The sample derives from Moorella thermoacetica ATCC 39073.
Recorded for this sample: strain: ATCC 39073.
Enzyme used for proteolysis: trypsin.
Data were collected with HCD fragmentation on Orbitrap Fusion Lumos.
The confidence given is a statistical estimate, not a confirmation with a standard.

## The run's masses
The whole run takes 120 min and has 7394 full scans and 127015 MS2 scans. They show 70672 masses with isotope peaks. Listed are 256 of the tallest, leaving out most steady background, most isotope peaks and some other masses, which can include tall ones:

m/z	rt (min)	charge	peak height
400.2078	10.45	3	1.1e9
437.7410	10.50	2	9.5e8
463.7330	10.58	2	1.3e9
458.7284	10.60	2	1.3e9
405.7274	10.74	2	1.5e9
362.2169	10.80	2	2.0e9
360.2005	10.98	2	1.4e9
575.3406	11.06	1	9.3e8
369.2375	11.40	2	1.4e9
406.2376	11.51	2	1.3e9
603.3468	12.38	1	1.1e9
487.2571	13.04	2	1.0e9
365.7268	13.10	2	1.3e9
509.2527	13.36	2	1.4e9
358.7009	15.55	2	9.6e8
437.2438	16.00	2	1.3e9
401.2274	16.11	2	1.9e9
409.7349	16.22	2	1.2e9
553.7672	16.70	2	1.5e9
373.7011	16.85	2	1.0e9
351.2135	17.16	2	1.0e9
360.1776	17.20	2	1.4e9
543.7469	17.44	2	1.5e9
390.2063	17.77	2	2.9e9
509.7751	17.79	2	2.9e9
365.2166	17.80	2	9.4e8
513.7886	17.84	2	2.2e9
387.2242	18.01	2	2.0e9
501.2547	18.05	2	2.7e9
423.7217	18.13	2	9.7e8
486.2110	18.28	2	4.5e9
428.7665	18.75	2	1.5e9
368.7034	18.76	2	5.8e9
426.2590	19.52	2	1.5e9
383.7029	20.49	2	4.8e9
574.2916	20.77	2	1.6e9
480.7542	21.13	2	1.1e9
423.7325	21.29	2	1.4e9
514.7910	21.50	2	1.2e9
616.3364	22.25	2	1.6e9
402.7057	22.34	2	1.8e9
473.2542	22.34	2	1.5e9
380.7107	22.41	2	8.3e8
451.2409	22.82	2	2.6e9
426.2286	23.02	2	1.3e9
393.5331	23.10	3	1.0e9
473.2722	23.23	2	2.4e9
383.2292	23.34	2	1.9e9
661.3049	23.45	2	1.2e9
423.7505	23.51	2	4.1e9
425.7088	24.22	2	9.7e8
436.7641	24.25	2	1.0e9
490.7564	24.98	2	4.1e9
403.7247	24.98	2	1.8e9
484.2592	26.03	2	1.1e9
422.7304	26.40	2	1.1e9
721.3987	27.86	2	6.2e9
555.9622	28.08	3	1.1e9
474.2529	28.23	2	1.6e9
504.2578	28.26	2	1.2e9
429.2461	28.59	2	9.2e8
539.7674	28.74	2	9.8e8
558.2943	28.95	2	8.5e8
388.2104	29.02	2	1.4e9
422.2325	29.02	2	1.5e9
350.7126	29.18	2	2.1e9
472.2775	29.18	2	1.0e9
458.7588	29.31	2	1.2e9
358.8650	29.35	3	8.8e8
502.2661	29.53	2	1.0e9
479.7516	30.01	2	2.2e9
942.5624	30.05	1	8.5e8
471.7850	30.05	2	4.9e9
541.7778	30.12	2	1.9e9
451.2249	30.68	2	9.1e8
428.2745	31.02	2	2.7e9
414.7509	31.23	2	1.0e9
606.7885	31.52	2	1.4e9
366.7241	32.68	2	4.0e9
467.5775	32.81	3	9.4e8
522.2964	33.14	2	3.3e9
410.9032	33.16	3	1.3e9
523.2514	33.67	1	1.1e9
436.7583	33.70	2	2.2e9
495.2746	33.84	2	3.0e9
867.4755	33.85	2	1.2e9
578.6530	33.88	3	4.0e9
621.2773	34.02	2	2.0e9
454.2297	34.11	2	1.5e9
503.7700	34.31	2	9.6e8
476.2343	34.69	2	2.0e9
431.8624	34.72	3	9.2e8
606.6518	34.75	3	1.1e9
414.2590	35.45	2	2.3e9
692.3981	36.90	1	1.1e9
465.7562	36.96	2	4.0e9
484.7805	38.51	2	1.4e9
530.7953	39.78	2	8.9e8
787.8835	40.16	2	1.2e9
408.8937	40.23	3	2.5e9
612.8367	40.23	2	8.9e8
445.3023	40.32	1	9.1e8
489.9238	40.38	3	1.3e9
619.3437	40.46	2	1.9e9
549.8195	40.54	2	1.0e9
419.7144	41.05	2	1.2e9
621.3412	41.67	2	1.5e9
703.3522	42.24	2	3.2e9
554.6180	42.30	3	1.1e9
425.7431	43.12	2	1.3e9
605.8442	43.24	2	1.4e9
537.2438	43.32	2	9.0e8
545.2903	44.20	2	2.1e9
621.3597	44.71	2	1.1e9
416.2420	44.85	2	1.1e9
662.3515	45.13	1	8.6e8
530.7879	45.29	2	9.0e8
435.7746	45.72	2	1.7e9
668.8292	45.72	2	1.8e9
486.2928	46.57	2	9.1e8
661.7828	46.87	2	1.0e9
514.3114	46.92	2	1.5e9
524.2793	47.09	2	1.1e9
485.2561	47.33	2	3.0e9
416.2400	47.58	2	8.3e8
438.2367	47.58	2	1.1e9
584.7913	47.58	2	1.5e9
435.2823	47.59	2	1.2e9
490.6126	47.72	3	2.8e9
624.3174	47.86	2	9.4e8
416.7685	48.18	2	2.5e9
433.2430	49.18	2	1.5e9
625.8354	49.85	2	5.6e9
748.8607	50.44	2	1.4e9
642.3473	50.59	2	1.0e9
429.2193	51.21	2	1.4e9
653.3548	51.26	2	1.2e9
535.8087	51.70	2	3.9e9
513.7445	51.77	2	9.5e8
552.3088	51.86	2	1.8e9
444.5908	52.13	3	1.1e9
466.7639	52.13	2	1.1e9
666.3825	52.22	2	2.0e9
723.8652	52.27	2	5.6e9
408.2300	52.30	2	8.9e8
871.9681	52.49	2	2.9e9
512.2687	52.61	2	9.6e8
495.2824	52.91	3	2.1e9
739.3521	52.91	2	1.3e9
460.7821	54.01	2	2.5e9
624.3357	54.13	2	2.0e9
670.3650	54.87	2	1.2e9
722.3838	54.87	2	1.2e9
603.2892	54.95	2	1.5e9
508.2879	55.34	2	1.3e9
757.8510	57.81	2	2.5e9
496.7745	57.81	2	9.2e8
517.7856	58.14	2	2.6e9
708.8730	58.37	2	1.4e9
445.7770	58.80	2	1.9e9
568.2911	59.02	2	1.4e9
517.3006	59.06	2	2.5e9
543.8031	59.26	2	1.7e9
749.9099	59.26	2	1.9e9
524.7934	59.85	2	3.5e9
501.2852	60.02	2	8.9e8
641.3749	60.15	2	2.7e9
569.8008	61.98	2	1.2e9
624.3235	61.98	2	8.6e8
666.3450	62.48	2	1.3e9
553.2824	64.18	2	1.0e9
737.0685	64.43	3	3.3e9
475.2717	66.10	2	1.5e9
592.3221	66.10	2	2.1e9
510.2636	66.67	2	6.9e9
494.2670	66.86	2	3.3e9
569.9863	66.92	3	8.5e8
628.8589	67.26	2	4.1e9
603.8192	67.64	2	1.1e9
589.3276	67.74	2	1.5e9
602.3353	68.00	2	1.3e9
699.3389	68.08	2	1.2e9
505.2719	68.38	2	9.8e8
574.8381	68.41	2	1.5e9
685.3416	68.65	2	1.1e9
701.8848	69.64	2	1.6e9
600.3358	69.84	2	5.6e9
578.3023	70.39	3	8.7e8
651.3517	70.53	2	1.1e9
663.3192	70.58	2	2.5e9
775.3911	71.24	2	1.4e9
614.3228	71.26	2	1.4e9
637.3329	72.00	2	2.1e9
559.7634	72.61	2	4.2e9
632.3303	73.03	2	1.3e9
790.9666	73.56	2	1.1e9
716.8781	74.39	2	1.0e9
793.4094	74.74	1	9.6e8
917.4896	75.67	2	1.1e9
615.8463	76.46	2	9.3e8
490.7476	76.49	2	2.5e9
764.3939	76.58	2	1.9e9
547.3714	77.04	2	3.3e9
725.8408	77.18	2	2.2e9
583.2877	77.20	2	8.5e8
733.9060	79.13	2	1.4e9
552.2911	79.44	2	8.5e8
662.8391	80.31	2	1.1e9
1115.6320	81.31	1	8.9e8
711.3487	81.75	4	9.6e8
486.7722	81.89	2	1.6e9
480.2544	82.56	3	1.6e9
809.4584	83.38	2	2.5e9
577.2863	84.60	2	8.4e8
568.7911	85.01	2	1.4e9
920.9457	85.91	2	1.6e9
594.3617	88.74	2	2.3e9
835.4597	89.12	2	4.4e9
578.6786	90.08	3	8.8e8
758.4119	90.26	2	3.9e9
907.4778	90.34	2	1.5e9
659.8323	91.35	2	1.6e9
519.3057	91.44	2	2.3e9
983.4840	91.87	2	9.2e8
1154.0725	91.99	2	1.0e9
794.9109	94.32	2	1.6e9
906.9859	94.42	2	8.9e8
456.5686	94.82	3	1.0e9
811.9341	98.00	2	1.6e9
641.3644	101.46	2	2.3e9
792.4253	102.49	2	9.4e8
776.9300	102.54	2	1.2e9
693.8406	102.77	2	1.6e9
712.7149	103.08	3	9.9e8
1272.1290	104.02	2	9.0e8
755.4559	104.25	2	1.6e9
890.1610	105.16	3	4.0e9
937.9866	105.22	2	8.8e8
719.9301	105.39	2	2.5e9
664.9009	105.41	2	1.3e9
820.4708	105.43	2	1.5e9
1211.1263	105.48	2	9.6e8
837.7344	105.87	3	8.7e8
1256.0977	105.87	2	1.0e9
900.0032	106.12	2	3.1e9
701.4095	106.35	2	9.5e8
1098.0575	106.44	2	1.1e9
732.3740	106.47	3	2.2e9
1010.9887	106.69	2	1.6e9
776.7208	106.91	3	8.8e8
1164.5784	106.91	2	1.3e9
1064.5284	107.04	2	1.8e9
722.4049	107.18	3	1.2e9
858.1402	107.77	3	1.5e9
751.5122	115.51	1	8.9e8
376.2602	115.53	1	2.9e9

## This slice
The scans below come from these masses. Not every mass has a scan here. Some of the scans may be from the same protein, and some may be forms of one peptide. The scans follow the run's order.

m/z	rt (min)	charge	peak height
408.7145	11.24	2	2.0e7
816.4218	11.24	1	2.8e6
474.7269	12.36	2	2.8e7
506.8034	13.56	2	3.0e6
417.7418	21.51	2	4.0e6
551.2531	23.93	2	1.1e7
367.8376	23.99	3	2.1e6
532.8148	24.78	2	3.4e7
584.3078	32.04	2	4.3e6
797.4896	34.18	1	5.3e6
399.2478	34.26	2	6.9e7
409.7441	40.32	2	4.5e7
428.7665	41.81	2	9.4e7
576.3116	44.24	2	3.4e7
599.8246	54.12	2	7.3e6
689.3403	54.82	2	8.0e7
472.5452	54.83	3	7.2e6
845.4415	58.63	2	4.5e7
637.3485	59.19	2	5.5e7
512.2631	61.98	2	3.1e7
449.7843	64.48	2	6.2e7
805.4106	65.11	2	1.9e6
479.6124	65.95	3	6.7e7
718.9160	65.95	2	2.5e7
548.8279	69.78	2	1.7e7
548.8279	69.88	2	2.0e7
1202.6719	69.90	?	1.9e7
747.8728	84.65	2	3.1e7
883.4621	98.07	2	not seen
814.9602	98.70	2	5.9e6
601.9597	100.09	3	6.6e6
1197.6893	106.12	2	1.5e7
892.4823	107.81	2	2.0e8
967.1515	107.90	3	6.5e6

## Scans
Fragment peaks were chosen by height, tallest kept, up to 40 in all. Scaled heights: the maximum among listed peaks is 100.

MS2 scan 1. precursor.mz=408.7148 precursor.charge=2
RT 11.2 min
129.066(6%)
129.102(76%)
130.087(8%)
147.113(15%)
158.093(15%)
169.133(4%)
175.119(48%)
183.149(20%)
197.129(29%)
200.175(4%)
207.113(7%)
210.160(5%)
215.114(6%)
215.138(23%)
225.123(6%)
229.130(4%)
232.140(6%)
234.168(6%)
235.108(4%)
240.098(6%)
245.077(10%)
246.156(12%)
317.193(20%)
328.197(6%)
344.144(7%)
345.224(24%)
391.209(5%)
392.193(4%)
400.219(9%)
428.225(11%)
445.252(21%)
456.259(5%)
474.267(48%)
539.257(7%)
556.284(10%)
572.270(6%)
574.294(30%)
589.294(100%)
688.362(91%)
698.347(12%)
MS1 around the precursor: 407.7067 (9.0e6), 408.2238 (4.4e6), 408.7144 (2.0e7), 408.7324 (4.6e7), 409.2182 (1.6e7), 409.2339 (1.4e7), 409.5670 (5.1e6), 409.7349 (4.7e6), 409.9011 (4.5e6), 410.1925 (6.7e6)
Peak labels:
175.119: y1
574.294: y5
215.138: a2
445.252: y4
317.193: y3
158.093: y1-NH3
246.156: y2
428.225: y4-NH3
556.284: y5-H2O
225.123: b2-H2O
229.130: y2-NH3
Peptide candidates:
1. ELEQAAR [secure]
Likely co-fragmented peptide: KVDELGR/2 at m/z 408.73, with y2 232.140, y3 345.224, y4 474.267, y5 589.294, y6 688.362

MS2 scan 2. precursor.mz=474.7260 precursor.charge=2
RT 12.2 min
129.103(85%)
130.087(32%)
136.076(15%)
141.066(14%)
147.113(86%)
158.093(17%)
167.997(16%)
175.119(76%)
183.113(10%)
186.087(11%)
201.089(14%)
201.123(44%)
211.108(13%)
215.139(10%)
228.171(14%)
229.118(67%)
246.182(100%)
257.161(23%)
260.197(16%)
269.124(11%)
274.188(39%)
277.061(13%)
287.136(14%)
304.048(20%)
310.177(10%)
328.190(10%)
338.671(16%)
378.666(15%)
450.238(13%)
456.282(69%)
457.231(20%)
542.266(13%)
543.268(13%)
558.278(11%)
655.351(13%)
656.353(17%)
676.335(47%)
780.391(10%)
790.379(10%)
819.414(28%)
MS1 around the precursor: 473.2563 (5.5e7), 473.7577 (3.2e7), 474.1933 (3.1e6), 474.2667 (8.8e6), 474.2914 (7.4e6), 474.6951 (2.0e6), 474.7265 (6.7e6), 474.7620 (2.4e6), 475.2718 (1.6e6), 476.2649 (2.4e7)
Peak labels:
147.113: y1
129.103: y1-H2O
676.335: y6
130.087: y1-NH3
338.671: y6^2+
141.066: b2-H2O
450.238: y4
790.379: y7
Peptide candidates:
1. GTNPEATMK [probable]

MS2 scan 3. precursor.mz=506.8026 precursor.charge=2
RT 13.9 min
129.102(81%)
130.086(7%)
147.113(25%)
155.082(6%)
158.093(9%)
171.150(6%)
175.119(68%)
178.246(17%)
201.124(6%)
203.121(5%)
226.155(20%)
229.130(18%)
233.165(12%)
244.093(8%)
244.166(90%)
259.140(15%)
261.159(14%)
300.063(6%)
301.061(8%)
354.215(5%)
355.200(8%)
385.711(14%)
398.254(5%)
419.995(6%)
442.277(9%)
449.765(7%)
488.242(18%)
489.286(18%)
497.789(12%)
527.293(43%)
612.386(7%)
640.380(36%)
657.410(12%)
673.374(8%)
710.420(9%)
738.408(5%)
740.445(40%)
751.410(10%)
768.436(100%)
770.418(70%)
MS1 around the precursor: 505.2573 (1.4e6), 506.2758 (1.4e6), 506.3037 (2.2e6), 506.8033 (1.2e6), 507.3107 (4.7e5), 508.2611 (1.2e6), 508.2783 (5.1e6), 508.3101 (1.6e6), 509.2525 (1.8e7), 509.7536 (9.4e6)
Peak labels: -
Peptide candidates: no peptide assigned

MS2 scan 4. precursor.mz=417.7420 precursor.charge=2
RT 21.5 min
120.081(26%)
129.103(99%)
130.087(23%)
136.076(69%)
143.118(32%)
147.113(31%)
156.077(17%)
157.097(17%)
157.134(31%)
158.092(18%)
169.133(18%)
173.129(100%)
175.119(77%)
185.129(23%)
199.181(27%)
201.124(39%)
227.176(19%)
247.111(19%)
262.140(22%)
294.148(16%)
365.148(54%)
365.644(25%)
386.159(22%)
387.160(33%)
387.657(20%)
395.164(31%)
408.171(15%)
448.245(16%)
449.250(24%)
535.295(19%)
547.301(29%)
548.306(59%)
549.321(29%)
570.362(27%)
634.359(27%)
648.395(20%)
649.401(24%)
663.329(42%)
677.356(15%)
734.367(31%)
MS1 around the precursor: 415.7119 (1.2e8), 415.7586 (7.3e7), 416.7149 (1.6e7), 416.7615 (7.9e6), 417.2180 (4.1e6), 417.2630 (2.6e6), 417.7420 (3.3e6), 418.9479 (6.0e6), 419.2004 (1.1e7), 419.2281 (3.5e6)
Peak labels:
173.129: a2
129.103: y1-H2O
201.124: b2
147.113: y1
570.362: y5-CH4SO
634.359: y5
130.087: y1-NH3
535.295: y4
294.148: y2
Peptide candidates:
1. SLVLQM[+15.9949]K [secure]

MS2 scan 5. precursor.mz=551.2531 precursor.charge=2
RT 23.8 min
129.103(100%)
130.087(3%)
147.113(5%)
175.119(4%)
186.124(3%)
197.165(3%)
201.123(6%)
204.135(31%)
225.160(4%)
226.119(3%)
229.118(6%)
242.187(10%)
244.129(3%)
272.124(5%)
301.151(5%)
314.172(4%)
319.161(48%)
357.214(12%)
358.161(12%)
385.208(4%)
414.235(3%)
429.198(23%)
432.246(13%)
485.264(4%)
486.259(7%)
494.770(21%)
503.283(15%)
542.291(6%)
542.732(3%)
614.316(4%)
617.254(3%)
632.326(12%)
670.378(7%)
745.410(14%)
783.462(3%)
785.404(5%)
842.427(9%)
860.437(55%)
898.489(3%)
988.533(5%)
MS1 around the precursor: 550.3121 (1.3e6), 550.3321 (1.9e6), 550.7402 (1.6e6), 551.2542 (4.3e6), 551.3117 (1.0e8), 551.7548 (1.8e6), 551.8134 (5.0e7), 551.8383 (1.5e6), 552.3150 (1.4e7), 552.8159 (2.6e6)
Peak labels:
175.119: y1
617.254: b5
542.732: parent-NH3^2+
Peptide candidates:
1. RTDEDYFR [probable]

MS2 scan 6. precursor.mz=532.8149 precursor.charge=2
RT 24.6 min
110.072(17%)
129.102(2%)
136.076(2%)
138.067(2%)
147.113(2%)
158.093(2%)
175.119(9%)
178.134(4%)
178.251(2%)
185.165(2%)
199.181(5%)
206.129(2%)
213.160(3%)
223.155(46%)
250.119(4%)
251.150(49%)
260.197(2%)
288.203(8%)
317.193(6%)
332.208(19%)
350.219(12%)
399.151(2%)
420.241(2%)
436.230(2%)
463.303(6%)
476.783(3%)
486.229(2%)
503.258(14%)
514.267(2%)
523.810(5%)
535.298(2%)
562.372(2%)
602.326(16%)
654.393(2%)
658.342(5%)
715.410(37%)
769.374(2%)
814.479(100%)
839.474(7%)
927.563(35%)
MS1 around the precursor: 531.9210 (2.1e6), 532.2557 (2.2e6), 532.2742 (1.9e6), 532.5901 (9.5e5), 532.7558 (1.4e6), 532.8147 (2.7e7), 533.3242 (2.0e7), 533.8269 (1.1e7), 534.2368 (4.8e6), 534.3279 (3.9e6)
Peak labels:
814.479: y8
251.150: b2
223.155: a2
715.410: y7
927.563: y9
332.208: b3-H2O
110.072: imm H
602.326: y6
503.258: y5
350.219: b3
175.119: y1
463.303: b4
317.193: y3
523.810: parent-H2O^2+
213.160: int LV
562.372: b5
185.165: int LV-CO
486.229: y5-NH3
158.093: y1-NH3
Peptide candidates:
1. HLVLVGEAAR [secure]

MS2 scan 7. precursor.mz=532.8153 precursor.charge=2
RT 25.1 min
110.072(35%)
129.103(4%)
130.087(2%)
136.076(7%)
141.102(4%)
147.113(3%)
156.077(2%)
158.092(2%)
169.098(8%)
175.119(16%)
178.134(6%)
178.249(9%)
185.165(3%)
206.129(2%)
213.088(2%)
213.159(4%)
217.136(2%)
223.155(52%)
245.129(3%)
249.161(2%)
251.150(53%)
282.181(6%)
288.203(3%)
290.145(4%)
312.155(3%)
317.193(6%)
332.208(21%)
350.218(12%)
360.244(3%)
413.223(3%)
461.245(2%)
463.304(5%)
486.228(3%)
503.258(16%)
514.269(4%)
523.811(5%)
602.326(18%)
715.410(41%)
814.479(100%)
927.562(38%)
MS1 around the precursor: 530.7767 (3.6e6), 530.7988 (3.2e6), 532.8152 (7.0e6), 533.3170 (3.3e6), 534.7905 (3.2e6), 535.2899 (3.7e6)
Same precursor as scan 6 and at about the same time. Recurring here: scan 6's b4, y1, y3, y5, y6, y7, y8 and y9.
Peak labels:
814.479: y8
251.150: b2
223.155: a2
715.410: y7
927.562: y9
110.072: imm H
332.208: b3-H2O
602.326: y6
503.258: y5
175.119: y1
350.218: b3
317.193: y3
463.304: b4
523.811: parent-H2O^2+
213.159: int LV
185.165: int LV-CO
486.228: y5-NH3
158.092: y1-NH3
Peptide candidates:
1. HLVLVGEAAR [secure]

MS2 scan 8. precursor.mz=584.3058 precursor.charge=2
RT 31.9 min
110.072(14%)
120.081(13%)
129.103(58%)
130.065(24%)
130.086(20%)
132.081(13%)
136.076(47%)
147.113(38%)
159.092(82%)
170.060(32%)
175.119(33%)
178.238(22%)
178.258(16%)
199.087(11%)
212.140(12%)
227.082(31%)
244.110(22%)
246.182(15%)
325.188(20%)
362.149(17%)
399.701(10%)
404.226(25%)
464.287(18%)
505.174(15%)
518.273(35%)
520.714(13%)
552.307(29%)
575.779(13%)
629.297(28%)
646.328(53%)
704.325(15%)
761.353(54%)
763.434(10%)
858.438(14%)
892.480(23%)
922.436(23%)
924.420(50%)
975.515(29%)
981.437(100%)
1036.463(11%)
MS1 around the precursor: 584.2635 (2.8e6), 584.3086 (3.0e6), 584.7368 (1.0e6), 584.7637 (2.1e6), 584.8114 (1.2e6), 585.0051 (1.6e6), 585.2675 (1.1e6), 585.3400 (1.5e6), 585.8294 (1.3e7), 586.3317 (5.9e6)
Peak labels:
129.103: y1-H2O
147.113: y1
552.307: parent-CH4SO^2+
975.515: y9-CH4SO
922.436: b8
892.480: y8
130.086: y1-NH3
464.287: y4
704.325: b6
246.182: y2
858.438: b8-CH4SO
120.081: imm F
212.140: b2-CH4SO
763.434: y7
Peptide candidates:
1. KM[+15.9949]EAIDFAVK [secure]
Likely co-fragmented peptide: WGYDQNGTAR/2 at m/z 584.26, with y1 175.119, b2 244.110, y4 404.226, y5 518.273, y6 646.328, y7 761.353, y8 924.420, y9 981.437

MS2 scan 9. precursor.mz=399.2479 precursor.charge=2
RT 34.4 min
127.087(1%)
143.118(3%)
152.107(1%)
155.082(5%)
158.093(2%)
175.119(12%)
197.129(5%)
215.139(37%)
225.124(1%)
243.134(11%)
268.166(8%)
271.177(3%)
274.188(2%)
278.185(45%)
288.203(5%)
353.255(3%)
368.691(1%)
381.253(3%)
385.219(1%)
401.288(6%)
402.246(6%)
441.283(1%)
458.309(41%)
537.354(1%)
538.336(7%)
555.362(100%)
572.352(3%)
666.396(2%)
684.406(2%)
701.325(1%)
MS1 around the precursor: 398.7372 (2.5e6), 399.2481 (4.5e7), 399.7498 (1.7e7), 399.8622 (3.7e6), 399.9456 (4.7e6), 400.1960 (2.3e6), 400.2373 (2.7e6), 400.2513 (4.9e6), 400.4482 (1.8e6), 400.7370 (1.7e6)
Peak labels:
555.362: y5
278.185: y5^2+
458.309: y4
215.139: a2
175.119: y1
243.134: b2
268.166: int PGL
538.336: y5-NH3
401.288: y3
155.082: int PG
288.203: y2
271.177: y2-NH3
381.253: int PGLI
684.406: y6
666.396: y6-H2O
158.093: y1-NH3
441.283: y4-NH3
225.124: b2-H2O
127.087: int PG-CO
Peptide candidates:
1. LEPGLIR [probable]

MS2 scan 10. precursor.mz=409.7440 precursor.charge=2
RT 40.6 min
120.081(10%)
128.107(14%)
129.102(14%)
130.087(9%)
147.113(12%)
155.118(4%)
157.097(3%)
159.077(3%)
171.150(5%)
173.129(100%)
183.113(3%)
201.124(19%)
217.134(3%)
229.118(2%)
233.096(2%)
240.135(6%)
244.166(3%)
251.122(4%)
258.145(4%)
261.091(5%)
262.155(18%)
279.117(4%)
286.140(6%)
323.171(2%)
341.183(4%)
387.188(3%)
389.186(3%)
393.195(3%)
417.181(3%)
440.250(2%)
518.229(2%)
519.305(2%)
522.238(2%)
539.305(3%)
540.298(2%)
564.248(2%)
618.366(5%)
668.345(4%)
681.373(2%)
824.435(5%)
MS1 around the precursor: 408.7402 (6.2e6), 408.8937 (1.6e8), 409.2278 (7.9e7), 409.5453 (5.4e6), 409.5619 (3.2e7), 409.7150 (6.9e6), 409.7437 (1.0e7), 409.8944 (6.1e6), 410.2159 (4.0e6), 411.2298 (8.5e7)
Relative to scan 4, the neutral mass is about 16.00 Da lighter. Recurring here: scan 4's b2 and y1. Moved by the same mass: scan 4's y4 to 519.305, y5 to 618.366.
Peak labels:
173.129: a2
201.124: b2
129.102: y1-H2O
147.113: y1
130.087: y1-NH3
618.366: y5
389.186: y3-NH3
183.113: b2-H2O
519.305: y4
Peptide candidates:
1. SLVLQMK [probable]

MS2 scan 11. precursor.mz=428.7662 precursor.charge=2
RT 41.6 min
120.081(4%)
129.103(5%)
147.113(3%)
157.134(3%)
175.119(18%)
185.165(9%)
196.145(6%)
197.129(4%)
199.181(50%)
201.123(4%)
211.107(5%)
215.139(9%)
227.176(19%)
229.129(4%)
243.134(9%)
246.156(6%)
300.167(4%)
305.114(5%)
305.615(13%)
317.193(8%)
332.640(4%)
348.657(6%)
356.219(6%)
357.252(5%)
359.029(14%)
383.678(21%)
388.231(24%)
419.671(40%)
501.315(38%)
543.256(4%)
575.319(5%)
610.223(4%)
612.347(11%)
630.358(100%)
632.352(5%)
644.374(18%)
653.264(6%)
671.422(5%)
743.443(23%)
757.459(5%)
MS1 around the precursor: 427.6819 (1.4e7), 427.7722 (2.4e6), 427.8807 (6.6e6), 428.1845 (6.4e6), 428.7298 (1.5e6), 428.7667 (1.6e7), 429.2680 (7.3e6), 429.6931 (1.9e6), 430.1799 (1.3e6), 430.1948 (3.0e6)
Peak labels:
630.358: y6
199.181: a2
501.315: y5
388.231: y4
743.443: y7
227.176: b2
175.119: y1
612.347: y6-H2O
243.134: int LE
215.139: int LE-CO
317.193: y3
356.219: b3
246.156: y2
300.167: y3-NH3
229.129: y2-NH3
Peptide candidates:
1. LLELAAAR [secure]

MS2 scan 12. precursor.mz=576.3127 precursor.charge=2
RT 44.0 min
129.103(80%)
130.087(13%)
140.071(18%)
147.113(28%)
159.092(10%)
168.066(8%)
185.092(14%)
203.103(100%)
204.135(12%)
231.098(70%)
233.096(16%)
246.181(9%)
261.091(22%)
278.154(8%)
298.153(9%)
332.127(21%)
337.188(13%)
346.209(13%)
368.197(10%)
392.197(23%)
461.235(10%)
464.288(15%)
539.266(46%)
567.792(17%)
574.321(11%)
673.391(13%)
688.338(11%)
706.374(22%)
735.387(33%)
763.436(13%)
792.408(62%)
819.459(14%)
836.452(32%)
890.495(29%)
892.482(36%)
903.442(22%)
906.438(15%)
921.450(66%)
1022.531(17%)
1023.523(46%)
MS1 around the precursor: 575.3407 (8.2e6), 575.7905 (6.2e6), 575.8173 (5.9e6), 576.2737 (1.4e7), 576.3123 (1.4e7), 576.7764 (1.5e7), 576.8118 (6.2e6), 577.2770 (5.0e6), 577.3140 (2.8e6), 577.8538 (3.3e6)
Compared with scan 8, the neutral mass is about 15.99 Da lighter. The peaks in common include that scan's y1, y2, y4, y7 and y8. Shifted by that mass: scan 8's b6 to 688.338, b8 to 906.438.
Peak labels:
129.103: y1-H2O
1023.523: y9
892.482: y8
147.113: y1
332.127: int MEA
567.792: parent-NH3^2+
906.438: b8
464.288: y4
130.087: y1-NH3
763.436: y7
688.338: b6
246.181: y2
278.154: b5-H2O^2+
Peptide candidates:
1. KMEAIDFAVK [secure]
Likely co-fragmented peptide: KWYVIDAAGK/2 at m/z 575.82, with y2 204.135, y4 346.209, y5 461.235, y6 574.321, y7 673.391, y8 836.452, y9 1022.531

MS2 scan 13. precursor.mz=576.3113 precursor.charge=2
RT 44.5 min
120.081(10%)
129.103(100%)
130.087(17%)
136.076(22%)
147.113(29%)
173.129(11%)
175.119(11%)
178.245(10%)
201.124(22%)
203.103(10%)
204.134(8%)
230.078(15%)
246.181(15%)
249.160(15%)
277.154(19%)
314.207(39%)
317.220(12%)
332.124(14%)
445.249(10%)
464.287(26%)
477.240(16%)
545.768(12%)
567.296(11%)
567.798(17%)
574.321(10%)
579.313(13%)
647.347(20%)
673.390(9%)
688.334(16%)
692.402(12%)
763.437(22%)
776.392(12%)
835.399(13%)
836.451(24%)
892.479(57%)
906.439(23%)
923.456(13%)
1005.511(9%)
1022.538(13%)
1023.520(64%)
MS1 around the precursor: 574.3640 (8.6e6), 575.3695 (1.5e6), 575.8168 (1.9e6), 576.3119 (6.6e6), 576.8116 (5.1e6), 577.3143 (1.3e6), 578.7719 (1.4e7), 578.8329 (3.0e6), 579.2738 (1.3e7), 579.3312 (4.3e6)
Same precursor as scan 12 and at about the same time. Shared peaks include that scan's b6, b8, y1, y2, y4, y7, y8 and y9.
Peak labels:
129.103: y1-H2O
1023.520: y9
892.479: y8
147.113: y1
464.287: y4
906.439: b8
763.437: y7
567.798: parent-NH3^2+
130.087: y1-NH3
688.334: b6
246.181: y2
835.399: b7
579.313: y5
692.402: y6
317.220: y3
120.081: imm F
1005.511: b9
Peptide candidates:
1. KMEAIDFAVK [secure]

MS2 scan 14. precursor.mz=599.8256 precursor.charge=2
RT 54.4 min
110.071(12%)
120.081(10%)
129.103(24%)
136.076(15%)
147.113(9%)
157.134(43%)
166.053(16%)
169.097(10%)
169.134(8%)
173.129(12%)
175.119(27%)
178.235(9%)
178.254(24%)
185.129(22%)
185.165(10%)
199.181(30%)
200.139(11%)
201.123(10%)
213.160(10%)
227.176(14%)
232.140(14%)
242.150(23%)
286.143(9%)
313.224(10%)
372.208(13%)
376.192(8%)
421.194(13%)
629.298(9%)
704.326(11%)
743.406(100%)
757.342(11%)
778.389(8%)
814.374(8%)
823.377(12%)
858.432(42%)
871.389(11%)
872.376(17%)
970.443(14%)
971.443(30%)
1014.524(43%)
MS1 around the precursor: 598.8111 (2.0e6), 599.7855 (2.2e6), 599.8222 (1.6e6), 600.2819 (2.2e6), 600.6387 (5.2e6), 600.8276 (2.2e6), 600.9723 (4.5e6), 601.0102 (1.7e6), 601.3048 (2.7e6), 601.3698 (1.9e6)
Peak labels:
743.406: y6
157.134: a2
1014.524: y9
858.432: y7
175.119: y1
242.150: b3
185.129: b2
372.208: y6^2+
Peptide candidates:
1. ALGVDPEQLTR [secure]

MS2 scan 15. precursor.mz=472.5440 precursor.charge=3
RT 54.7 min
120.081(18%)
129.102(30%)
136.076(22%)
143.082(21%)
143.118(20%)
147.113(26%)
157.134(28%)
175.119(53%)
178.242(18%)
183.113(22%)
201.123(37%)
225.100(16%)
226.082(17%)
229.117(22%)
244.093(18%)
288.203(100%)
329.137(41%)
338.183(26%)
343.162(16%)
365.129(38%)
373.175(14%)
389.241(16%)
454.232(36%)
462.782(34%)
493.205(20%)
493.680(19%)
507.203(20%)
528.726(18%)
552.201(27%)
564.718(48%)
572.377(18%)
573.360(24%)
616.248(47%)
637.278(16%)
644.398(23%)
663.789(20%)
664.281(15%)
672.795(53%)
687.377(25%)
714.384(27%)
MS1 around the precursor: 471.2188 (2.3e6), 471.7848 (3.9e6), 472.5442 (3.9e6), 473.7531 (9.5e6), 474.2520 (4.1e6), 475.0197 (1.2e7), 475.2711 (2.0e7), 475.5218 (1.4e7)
Peak labels:
288.203: y2
672.795: y13^2+
175.119: y1
687.377: y7
143.082: b2
663.789: y13-H2O^2+
120.081: imm F
343.162: int GGLD
637.278: y12^2+
664.281: y13-NH3^2+
Peptide candidates:
1. AAASQFDGGGLDIR with a calcium ion in place of two protons (+37.947 Da) (unlocalised) [uncertain]

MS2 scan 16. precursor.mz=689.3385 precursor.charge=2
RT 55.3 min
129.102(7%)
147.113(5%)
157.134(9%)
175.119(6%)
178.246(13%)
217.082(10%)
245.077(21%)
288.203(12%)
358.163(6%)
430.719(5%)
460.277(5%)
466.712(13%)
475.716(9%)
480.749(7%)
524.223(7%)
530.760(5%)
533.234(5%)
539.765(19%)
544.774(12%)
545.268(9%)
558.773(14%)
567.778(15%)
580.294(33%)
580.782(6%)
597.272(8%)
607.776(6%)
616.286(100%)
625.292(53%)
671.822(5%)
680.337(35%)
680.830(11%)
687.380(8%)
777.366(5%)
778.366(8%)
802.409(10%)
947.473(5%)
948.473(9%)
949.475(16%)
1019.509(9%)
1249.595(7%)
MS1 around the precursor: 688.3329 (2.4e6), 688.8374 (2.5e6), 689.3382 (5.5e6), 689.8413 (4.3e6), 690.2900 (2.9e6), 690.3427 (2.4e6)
Peak labels:
680.337: parent-H2O^2+
949.475: y9
288.203: y2
680.830: parent-NH3^2+
802.409: y8
687.380: y7
175.119: y1
530.760: y10-NH3^2+
Peptide candidates:
1. AAASQFDGGGLDIR [probable]
Likely co-fragmented peptide: DEIAGLSDDEIAK/2 at m/z 688.33, with y1 147.113, b2 245.077, b3 358.163, y4 460.277, y7 777.366, y9 947.473

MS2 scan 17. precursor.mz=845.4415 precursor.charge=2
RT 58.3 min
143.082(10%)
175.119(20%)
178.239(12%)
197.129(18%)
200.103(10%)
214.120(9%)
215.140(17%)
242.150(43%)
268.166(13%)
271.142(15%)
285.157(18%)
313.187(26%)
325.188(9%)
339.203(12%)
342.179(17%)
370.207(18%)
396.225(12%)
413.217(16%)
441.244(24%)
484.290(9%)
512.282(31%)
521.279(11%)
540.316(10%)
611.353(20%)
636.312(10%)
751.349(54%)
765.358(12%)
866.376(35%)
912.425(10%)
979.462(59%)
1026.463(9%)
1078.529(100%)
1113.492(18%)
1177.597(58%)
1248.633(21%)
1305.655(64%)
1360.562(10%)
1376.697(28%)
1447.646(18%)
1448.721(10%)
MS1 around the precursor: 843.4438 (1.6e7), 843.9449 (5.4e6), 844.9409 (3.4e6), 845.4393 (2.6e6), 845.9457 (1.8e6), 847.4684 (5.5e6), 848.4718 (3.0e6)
Peak labels: -
Peptide candidates: unidentified
A peptide near this m/z would explain some peaks: AAVAAGAVVIDNSNNFR/2 at m/z 844.94, with b2 143.082, y1 175.119, b3 242.150, b4 313.187, b6 441.244, b7 512.282, b8 611.353, y6 751.349, y7 866.376, y8 979.462, y9 1078.529, y10 1177.597, y11 1248.633, y12 1305.655, y13 1376.697

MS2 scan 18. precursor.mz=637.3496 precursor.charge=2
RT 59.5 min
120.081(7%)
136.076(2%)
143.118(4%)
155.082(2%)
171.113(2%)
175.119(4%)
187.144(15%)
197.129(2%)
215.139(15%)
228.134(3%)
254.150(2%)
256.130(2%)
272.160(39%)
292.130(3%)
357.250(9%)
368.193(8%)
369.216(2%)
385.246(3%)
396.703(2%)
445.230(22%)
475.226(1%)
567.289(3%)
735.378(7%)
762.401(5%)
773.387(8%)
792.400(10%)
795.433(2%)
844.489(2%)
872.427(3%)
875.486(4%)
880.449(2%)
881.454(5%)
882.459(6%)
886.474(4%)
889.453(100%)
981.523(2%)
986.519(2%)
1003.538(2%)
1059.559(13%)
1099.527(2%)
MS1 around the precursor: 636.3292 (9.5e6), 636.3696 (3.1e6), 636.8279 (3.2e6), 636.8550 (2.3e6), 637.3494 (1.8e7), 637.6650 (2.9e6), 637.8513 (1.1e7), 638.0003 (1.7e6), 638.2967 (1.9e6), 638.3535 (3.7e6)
Peak labels:
889.453: y9
272.160: b3
445.230: y9^2+
187.144: a2
215.139: b2
1059.559: y11
792.400: y8
357.250: a4
368.193: y7^2+
735.378: y7
175.119: y1
143.118: int LG-CO
567.289: y5
292.130: int AGY
872.427: y9-NH3
385.246: b4
171.113: int LG
155.082: int PG
136.076: imm Y
254.150: b3-H2O
197.129: b2-H2O
396.703: y8^2+
Peptide candidates:
1. TLGLPGPAGYATR [secure]

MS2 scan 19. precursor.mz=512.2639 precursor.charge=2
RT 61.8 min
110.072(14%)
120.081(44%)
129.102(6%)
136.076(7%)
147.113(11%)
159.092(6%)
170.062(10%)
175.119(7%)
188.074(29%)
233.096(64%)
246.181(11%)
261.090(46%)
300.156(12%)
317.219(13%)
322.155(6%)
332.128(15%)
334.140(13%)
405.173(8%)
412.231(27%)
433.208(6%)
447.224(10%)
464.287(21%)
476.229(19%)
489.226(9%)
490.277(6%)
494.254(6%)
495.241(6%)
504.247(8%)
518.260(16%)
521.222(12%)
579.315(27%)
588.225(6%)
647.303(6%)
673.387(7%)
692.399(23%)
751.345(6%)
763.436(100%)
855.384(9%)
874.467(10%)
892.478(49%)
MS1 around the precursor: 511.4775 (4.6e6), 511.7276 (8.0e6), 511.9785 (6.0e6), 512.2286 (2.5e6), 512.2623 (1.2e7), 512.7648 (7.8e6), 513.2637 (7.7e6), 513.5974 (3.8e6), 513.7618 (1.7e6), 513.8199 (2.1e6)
Against scan 13, the neutral mass is about 128.09 Da lighter. Shared peaks include that scan's y1, y2, y3, y4, y5, y6, y7 and y8.
Peak labels:
763.436: y7
233.096: a2
892.478: y8
261.090: b2
120.081: imm F
579.315: y5
692.399: y6
464.287: y4
332.128: b3
334.140: int DFA
317.219: y3
300.156: int AID
246.181: y2
147.113: y1
874.467: y8-H2O
447.224: int AIDF
129.102: y1-H2O
433.208: int DFAV
Peptide candidates:
1. MEAIDFAVK [secure]

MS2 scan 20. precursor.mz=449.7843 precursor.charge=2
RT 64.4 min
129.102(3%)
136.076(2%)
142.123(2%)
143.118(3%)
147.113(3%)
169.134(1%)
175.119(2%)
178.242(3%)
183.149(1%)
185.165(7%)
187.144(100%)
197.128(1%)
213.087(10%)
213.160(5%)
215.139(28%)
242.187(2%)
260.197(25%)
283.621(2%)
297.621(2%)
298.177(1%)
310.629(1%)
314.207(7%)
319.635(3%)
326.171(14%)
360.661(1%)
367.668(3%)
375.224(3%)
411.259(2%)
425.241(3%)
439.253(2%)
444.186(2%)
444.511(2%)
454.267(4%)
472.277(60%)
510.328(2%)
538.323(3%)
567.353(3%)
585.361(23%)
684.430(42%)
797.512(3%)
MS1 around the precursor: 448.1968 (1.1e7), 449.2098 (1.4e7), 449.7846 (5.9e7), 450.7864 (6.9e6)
Peak labels:
187.144: a2
472.277: y4
684.430: y6
215.139: b2
260.197: y2
585.361: y5
326.171: int LPD
213.087: int PD
185.165: int LV-CO
314.207: b3
213.160: int LV
454.267: y4-H2O
147.113: y1
375.224: y3
129.102: y1-H2O
425.241: int VLPD
567.353: y5-H2O
797.512: y7
439.253: int LPDL
242.187: y2-H2O
197.128: b2-H2O
Peptide candidates:
1. TLVLPDLK [secure]

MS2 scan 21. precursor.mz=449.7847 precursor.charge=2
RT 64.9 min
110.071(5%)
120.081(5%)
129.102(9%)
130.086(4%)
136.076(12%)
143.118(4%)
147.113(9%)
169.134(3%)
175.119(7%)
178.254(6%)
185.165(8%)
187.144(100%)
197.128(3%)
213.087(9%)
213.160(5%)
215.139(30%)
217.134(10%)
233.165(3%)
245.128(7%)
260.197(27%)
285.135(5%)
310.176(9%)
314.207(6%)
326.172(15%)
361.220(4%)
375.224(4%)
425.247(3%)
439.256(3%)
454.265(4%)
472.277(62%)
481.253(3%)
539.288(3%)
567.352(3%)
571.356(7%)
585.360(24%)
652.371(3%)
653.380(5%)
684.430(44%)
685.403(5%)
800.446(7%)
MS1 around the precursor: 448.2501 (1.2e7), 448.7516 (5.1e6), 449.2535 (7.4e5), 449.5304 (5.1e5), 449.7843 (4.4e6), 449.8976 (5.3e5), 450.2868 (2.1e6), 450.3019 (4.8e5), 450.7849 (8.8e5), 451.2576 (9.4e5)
The same precursor as scan 20 and at about the same time. The peaks in common include scan 20's b2, b3, y1, y2, y3, y4, y5 and y6.
Peak labels:
187.144: a2
472.277: y4
684.430: y6
215.139: b2
260.197: y2
585.360: y5
326.172: int LPD
129.102: y1-H2O
147.113: y1
213.087: int PD
185.165: int LV-CO
314.207: b3
213.160: int LV
454.265: y4-H2O
130.086: y1-NH3
375.224: y3
567.352: y5-H2O
197.128: b2-H2O
439.256: int LPDL
Peptide candidates:
1. TLVLPDLK [secure]

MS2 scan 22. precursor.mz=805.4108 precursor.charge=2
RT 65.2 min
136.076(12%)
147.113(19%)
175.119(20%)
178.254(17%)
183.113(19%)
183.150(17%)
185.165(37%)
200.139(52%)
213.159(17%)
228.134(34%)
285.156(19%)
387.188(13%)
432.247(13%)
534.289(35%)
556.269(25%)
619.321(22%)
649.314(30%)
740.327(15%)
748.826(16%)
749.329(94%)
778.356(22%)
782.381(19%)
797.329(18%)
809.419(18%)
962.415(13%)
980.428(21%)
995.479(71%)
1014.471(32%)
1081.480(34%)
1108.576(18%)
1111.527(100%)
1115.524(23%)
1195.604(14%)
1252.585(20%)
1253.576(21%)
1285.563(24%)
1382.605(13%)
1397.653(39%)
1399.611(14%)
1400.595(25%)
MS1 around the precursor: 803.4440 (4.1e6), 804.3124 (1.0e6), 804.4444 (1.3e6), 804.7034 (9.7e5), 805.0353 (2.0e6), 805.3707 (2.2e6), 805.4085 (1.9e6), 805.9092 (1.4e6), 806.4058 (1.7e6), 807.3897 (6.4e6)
Peak labels:
995.479: y9
1397.653: y13
185.165: a2
619.321: y5-H2O
175.119: y1
809.419: y7
1108.576: y10
213.159: b2
1195.604: y11
387.188: int SLGE
136.076: imm Y
Peptide candidates:
1. VISDSLGETAEYVAR [probable]

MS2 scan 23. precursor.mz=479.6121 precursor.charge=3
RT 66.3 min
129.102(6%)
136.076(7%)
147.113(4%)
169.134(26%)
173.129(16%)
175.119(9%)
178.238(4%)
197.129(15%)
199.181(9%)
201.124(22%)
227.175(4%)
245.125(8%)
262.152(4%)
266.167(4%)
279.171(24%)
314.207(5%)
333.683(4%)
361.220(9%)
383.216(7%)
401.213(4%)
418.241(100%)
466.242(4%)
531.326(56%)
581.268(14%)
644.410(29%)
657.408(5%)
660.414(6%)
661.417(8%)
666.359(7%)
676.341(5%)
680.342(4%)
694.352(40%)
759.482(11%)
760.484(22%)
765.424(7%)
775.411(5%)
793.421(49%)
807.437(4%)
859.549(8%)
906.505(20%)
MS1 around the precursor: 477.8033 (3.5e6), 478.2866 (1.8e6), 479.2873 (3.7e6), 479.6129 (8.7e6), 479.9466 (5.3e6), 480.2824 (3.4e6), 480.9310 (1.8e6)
Peak labels:
418.241: y4
531.326: y5
793.421: b8
694.352: b7
644.410: y6
201.124: int LS
906.505: b9
173.129: int LS-CO
581.268: b6
199.181: int LI-CO
175.119: y1
361.220: y3
245.125: y2-NH3
666.359: a7
765.424: a8
775.411: b8-H2O
676.341: b7-H2O
466.242: b5
401.213: y4-NH3
266.167: y5^2+
262.152: y2
227.175: int LI
Peptide candidates:
1. GLSHADLVLIGVSR [secure]

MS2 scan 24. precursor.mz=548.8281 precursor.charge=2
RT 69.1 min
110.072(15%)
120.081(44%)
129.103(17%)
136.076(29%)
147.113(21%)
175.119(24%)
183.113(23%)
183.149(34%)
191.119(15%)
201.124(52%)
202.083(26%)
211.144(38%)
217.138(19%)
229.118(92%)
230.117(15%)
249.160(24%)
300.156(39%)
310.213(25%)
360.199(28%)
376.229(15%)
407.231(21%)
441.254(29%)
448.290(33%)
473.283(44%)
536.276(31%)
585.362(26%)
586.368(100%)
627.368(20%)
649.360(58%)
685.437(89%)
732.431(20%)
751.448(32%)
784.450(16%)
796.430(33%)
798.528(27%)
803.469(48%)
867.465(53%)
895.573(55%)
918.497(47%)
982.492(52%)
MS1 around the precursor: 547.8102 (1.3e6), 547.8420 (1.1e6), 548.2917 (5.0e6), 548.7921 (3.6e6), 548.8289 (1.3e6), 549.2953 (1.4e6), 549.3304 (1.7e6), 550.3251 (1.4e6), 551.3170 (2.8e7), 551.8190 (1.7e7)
Peak labels:
586.368: y6
685.437: y7
895.573: y9
473.283: y5
448.290: y9^2+
360.199: y4
798.528: y8
202.083: b2
310.213: int PLV
175.119: y1
Peptide candidates:
1. SNPLVLIAGGR [secure]

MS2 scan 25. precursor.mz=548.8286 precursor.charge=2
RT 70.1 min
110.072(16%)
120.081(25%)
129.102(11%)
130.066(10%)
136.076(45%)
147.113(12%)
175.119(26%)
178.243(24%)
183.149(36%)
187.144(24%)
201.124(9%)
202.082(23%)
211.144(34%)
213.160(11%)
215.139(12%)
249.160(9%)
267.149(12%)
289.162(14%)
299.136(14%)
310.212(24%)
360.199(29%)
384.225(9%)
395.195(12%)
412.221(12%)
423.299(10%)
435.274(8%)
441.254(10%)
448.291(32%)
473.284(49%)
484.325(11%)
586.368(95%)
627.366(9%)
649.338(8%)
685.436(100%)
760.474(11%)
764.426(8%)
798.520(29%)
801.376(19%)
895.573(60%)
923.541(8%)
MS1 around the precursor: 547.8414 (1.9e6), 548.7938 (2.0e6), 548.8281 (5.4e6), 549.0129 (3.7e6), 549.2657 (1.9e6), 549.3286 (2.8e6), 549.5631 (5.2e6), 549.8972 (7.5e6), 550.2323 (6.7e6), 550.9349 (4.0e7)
Same precursor as scan 24. The peaks in common include scan 24's y1, y4, y5, y6, y7, y8, y9 and y9^2+.
Peak labels:
685.436: y7
586.368: y6
895.573: y9
473.284: y5
183.149: int PL-CO
211.144: int PL
448.291: y9^2+
798.520: y8
360.199: y4
175.119: y1
310.212: int PLV
202.082: b2
299.136: b3
289.162: y3
395.195: b4-NH3
412.221: b4
213.160: int LV
423.299: int PLVL
384.225: a4
Peptide candidates:
1. SNPLVLIAGGR [secure]

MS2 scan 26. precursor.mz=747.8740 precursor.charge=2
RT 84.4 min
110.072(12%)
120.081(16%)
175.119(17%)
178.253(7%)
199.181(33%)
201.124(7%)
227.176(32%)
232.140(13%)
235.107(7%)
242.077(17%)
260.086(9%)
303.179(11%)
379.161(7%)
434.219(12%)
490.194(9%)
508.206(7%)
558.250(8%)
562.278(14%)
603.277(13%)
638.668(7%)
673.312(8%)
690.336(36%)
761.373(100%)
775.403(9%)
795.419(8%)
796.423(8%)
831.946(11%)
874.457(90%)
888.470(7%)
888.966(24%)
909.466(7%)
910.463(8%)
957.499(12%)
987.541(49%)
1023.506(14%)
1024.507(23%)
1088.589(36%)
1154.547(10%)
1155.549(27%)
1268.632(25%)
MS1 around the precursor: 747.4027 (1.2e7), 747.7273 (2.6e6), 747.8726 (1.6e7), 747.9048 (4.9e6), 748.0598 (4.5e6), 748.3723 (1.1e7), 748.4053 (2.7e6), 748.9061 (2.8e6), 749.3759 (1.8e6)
Peak labels:
761.373: y7
874.457: y8
987.541: y9
1088.589: y10
690.336: y6
175.119: y1
242.077: b3-H2O
120.081: imm F
562.278: y5
603.277: b6-H2O
232.140: y2
434.219: y4
303.179: y3
260.086: b3
490.194: b5-H2O
673.312: y6-NH3
508.206: b5
Peptide candidates:
1. GSDFTLLAQQMAGR [secure]
Likely co-fragmented peptide: IIIMNNGYLGMVR/2 at m/z 747.40, with b2 227.176, y7 795.419, y8 909.466, y9 1023.506, y10 1154.547

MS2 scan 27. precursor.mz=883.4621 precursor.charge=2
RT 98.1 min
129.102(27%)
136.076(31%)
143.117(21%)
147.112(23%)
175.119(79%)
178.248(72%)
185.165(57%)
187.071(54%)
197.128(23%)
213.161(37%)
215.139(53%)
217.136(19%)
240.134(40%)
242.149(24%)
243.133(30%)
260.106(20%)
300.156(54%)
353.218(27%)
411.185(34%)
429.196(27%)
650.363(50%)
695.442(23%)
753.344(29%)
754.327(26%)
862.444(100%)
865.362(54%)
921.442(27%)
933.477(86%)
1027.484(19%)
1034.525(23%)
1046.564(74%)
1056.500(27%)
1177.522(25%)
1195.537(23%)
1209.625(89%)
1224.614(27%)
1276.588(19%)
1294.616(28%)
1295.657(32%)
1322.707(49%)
Peak labels:
862.444: y8
1209.625: y11
933.477: y9
175.119: y1
1046.564: y10
650.363: y6
1322.707: y12
136.076: imm Y
242.149: b3
Peptide candidates:
1. AGIDSIYLAPDFASAVR [secure]

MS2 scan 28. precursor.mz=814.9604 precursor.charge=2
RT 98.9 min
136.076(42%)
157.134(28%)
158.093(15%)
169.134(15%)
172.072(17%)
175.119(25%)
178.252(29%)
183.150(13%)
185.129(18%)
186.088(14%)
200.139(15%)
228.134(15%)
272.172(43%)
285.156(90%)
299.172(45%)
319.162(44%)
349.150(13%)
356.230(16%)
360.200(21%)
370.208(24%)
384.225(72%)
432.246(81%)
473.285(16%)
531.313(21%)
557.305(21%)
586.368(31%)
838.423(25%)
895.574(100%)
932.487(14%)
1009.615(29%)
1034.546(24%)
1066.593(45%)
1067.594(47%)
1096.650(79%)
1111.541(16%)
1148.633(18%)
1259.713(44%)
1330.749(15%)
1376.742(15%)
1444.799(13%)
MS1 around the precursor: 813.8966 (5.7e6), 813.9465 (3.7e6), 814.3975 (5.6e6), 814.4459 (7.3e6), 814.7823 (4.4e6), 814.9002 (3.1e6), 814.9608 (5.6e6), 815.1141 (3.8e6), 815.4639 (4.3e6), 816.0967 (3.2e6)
Compared with scan 25, the neutral mass is about 532.26 Da heavier. Shared peaks include that scan's y1, y4, y5, y6 and y9.
Peak labels:
895.574: y9
1096.650: y11
299.172: b3
1259.713: y12
136.076: imm Y
586.368: y6
1009.615: y10
157.134: a2
175.119: y1
370.208: b4
360.200: y4
185.129: b2
473.285: y5
200.139: int IN-CO
158.093: y1-NH3
1330.749: y13
228.134: int IN
186.088: int NA
349.150: int NAY
1444.799: y14
Peptide candidates:
1. AINAYSNPLVLIAGGR [secure]
Likely co-fragmented peptide: RFNSLYGPVLVEPEALVGEVPR/3 at m/z 814.45, with y2 272.172, y5 557.305, b7 838.423, b9 1034.546, y10 1066.593

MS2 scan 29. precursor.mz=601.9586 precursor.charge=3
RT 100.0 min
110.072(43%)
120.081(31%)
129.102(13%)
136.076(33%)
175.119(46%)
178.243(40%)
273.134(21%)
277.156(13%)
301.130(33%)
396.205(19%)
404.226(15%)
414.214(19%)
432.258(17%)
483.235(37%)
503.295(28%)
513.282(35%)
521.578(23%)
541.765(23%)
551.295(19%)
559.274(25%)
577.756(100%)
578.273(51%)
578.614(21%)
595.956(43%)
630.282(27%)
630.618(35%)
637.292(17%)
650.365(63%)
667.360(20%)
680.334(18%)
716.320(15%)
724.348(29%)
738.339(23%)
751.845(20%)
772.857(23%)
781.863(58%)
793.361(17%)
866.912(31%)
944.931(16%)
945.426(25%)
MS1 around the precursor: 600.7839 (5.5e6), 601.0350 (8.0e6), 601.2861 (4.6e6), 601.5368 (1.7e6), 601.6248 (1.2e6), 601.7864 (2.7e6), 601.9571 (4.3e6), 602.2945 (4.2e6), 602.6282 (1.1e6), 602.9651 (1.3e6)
Peak labels:
650.365: y6
781.863: y14^2+
175.119: y1
595.956: parent-H2O^3+
136.076: imm Y
120.081: imm F
866.912: y16^2+
724.348: y13^2+
503.295: y5
559.274: y15^3+
772.857: y14-H2O^2+
521.578: y14^3+
432.258: y4
Peptide candidates:
1. AGIDSIYLAPDFASAVR with a calcium ion in place of two protons (+37.947 Da); the site is not settled [uncertain]

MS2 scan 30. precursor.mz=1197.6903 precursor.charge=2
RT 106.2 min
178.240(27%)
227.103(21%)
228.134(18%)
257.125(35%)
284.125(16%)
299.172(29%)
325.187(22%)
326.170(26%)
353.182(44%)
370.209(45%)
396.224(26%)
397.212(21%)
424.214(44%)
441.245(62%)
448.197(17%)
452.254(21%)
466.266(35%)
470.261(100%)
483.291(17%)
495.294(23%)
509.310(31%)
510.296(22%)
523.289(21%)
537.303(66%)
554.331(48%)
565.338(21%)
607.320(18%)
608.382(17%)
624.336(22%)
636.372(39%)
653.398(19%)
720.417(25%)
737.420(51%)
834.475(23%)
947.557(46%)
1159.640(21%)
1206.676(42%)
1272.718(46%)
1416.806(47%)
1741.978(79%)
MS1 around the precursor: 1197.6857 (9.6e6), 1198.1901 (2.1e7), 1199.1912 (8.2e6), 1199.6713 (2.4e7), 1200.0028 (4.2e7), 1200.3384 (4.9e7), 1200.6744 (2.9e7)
Peak labels:
470.261: y4
1741.978: y16
537.303: b6-NH3
441.245: b5
554.331: b6
1416.806: y13
370.209: b4
424.214: b5-NH3
353.182: b4-NH3
1206.676: y11
636.372: b7-NH3
257.125: b3
299.172: int ANL
326.170: int VPE
510.296: int PGELL
325.187: int NLP
624.336: int PGELLN
452.254: y4-H2O
227.103: int PE
565.338: y5-H2O
653.398: b7
228.134: int NL
284.125: int PGE
Peptide candidates:
1. AANLALVPEVPLPGELLNLPPEK [probable]

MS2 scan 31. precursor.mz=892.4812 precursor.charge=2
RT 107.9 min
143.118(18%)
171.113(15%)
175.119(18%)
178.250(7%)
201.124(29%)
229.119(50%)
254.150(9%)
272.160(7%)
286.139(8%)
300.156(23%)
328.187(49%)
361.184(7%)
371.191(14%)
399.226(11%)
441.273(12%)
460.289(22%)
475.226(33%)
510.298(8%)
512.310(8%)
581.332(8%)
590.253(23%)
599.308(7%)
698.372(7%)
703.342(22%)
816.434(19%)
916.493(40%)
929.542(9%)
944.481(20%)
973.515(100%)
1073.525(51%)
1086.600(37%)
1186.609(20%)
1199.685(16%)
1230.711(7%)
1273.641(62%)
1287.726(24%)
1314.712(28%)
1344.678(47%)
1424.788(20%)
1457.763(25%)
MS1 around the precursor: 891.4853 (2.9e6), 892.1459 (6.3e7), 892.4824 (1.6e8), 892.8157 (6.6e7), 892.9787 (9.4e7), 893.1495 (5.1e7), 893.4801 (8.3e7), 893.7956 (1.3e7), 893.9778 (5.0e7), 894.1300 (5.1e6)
Peak labels:
973.515: y9
916.493: y8
1086.600: y10
1314.712: y12
300.156: b3
460.289: y4
175.119: y1
143.118: a2
1199.685: y11
171.113: b2
371.191: b4
399.226: int AVDL
286.139: int AVD
272.160: a3
698.372: b7
Peptide candidates:
1. GLEAVDLLGPLMDAITR [probable]
Likely co-fragmented peptide: DLVLASIEQLLDNGER/2 at m/z 892.98, with b2 229.119, b3 328.187, y3 361.184, b4 441.273, y4 475.226, b5 512.310, y5 590.253, y6 703.342, y8 944.481, y9 1073.525, y10 1186.609, y11 1273.641, y12 1344.678, y13 1457.763

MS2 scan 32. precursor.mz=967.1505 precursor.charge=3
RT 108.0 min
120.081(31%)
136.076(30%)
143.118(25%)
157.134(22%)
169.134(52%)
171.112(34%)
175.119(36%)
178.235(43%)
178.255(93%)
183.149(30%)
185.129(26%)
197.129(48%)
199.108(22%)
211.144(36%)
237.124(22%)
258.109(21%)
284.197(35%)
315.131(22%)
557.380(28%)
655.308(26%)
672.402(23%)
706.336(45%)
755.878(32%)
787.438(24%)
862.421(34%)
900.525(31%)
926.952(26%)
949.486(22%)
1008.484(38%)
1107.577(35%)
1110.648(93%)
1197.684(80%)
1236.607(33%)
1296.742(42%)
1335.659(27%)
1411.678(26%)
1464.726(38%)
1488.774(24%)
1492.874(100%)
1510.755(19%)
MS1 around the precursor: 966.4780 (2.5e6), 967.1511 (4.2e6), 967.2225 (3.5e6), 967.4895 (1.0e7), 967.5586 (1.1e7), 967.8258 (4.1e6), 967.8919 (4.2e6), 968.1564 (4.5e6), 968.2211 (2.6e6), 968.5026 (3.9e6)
Peak labels:
169.134: a2
197.129: b2
706.336: b12^2+
284.197: int GII
755.878: b13^2+
120.081: imm F
136.076: imm Y
1411.678: b12
926.952: b16^2+
1488.774: y14
315.131: int NEA
237.124: y2
1510.755: b13
Peptide candidates:
1. VPYVTDLDHLEEVVNEAAQEQGIIAF [uncertain]

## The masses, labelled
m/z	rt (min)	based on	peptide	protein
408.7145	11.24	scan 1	ELEQAAR	murD
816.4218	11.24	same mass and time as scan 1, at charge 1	ELEQAAR	murD
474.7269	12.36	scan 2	GTNPEATMK	murD
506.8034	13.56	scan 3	unlabelled	-
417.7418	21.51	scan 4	SLVLQM[+15.9949]K	murD
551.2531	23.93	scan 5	RTDEDYFR	Moth_0606
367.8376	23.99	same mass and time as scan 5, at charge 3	RTDEDYFR	Moth_0606
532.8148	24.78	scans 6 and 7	HLVLVGEAAR	murD
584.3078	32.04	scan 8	KM[+15.9949]EAIDFAVK	Moth_0606
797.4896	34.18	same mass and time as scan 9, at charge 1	LEPGLIR	Moth_0606
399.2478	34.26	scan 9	LEPGLIR	Moth_0606
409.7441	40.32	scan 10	SLVLQMK	murD
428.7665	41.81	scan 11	LLELAAAR	Moth_0606
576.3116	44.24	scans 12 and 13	KMEAIDFAVK	Moth_0606
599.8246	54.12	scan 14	ALGVDPEQLTR	murD
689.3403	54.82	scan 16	AAASQFDGGGLDIR	Moth_0606
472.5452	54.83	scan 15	AAASQFDGGGLDIR with a calcium ion in place of two protons (+37.947 Da); the site is not settled (only a guess)	Moth_0606, if the peptide is right
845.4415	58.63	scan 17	unlabelled	-
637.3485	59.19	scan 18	TLGLPGPAGYATR	Moth_0606
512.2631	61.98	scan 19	MEAIDFAVK	Moth_0606
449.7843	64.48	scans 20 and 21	TLVLPDLK	Moth_0606
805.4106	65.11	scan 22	VISDSLGETAEYVAR	Moth_0606
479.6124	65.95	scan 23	GLSHADLVLIGVSR	Moth_0606
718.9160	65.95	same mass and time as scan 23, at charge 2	GLSHADLVLIGVSR	Moth_0606
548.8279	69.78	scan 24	SNPLVLIAGGR	murD
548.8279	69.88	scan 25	SNPLVLIAGGR	murD
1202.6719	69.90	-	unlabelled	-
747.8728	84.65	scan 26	GSDFTLLAQQMAGR	murD
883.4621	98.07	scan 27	AGIDSIYLAPDFASAVR	murD
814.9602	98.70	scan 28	AINAYSNPLVLIAGGR	murD
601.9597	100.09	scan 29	AGIDSIYLAPDFASAVR with a calcium ion in place of two protons (+37.947 Da); the site is not settled (only a guess)	murD, if the peptide is right
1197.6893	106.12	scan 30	AANLALVPEVPLPGELLNLPPEK	Moth_0606
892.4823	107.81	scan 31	GLEAVDLLGPLMDAITR	Moth_0606
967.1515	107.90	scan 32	VPYVTDLDHLEEVVNEAAQEQGIIAF (uncertain)	Moth_0606, if the peptide is right

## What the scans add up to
- Scans 1, 2, 4, 6, 7, 10, 14, 24, 25, 26, 27 and 28: 9 peptides of UDP-N-acetylmuramoylalanine--D-glutamate ligase (murD, Q2RK81). These scans cover residues 294-304, 333-357, 360-373, 376-392, 394-410 and 446-452 of its 455 residues. Scan 29 may belong here too.
- Scans 5, 8, 9, 11, 12, 13, 16, 18, 19, 20, 21, 22, 23, 30 and 31: 12 peptides of Putative pyruvate, phosphate dikinase regulatory protein (Moth_0606, Q2RKV3). These scans cover residues 30-58, 86-93, 96-120, 128-152, 161-174, 191-213 and 234-246 of its 294 residues. Scans 15 and 32 may belong here too.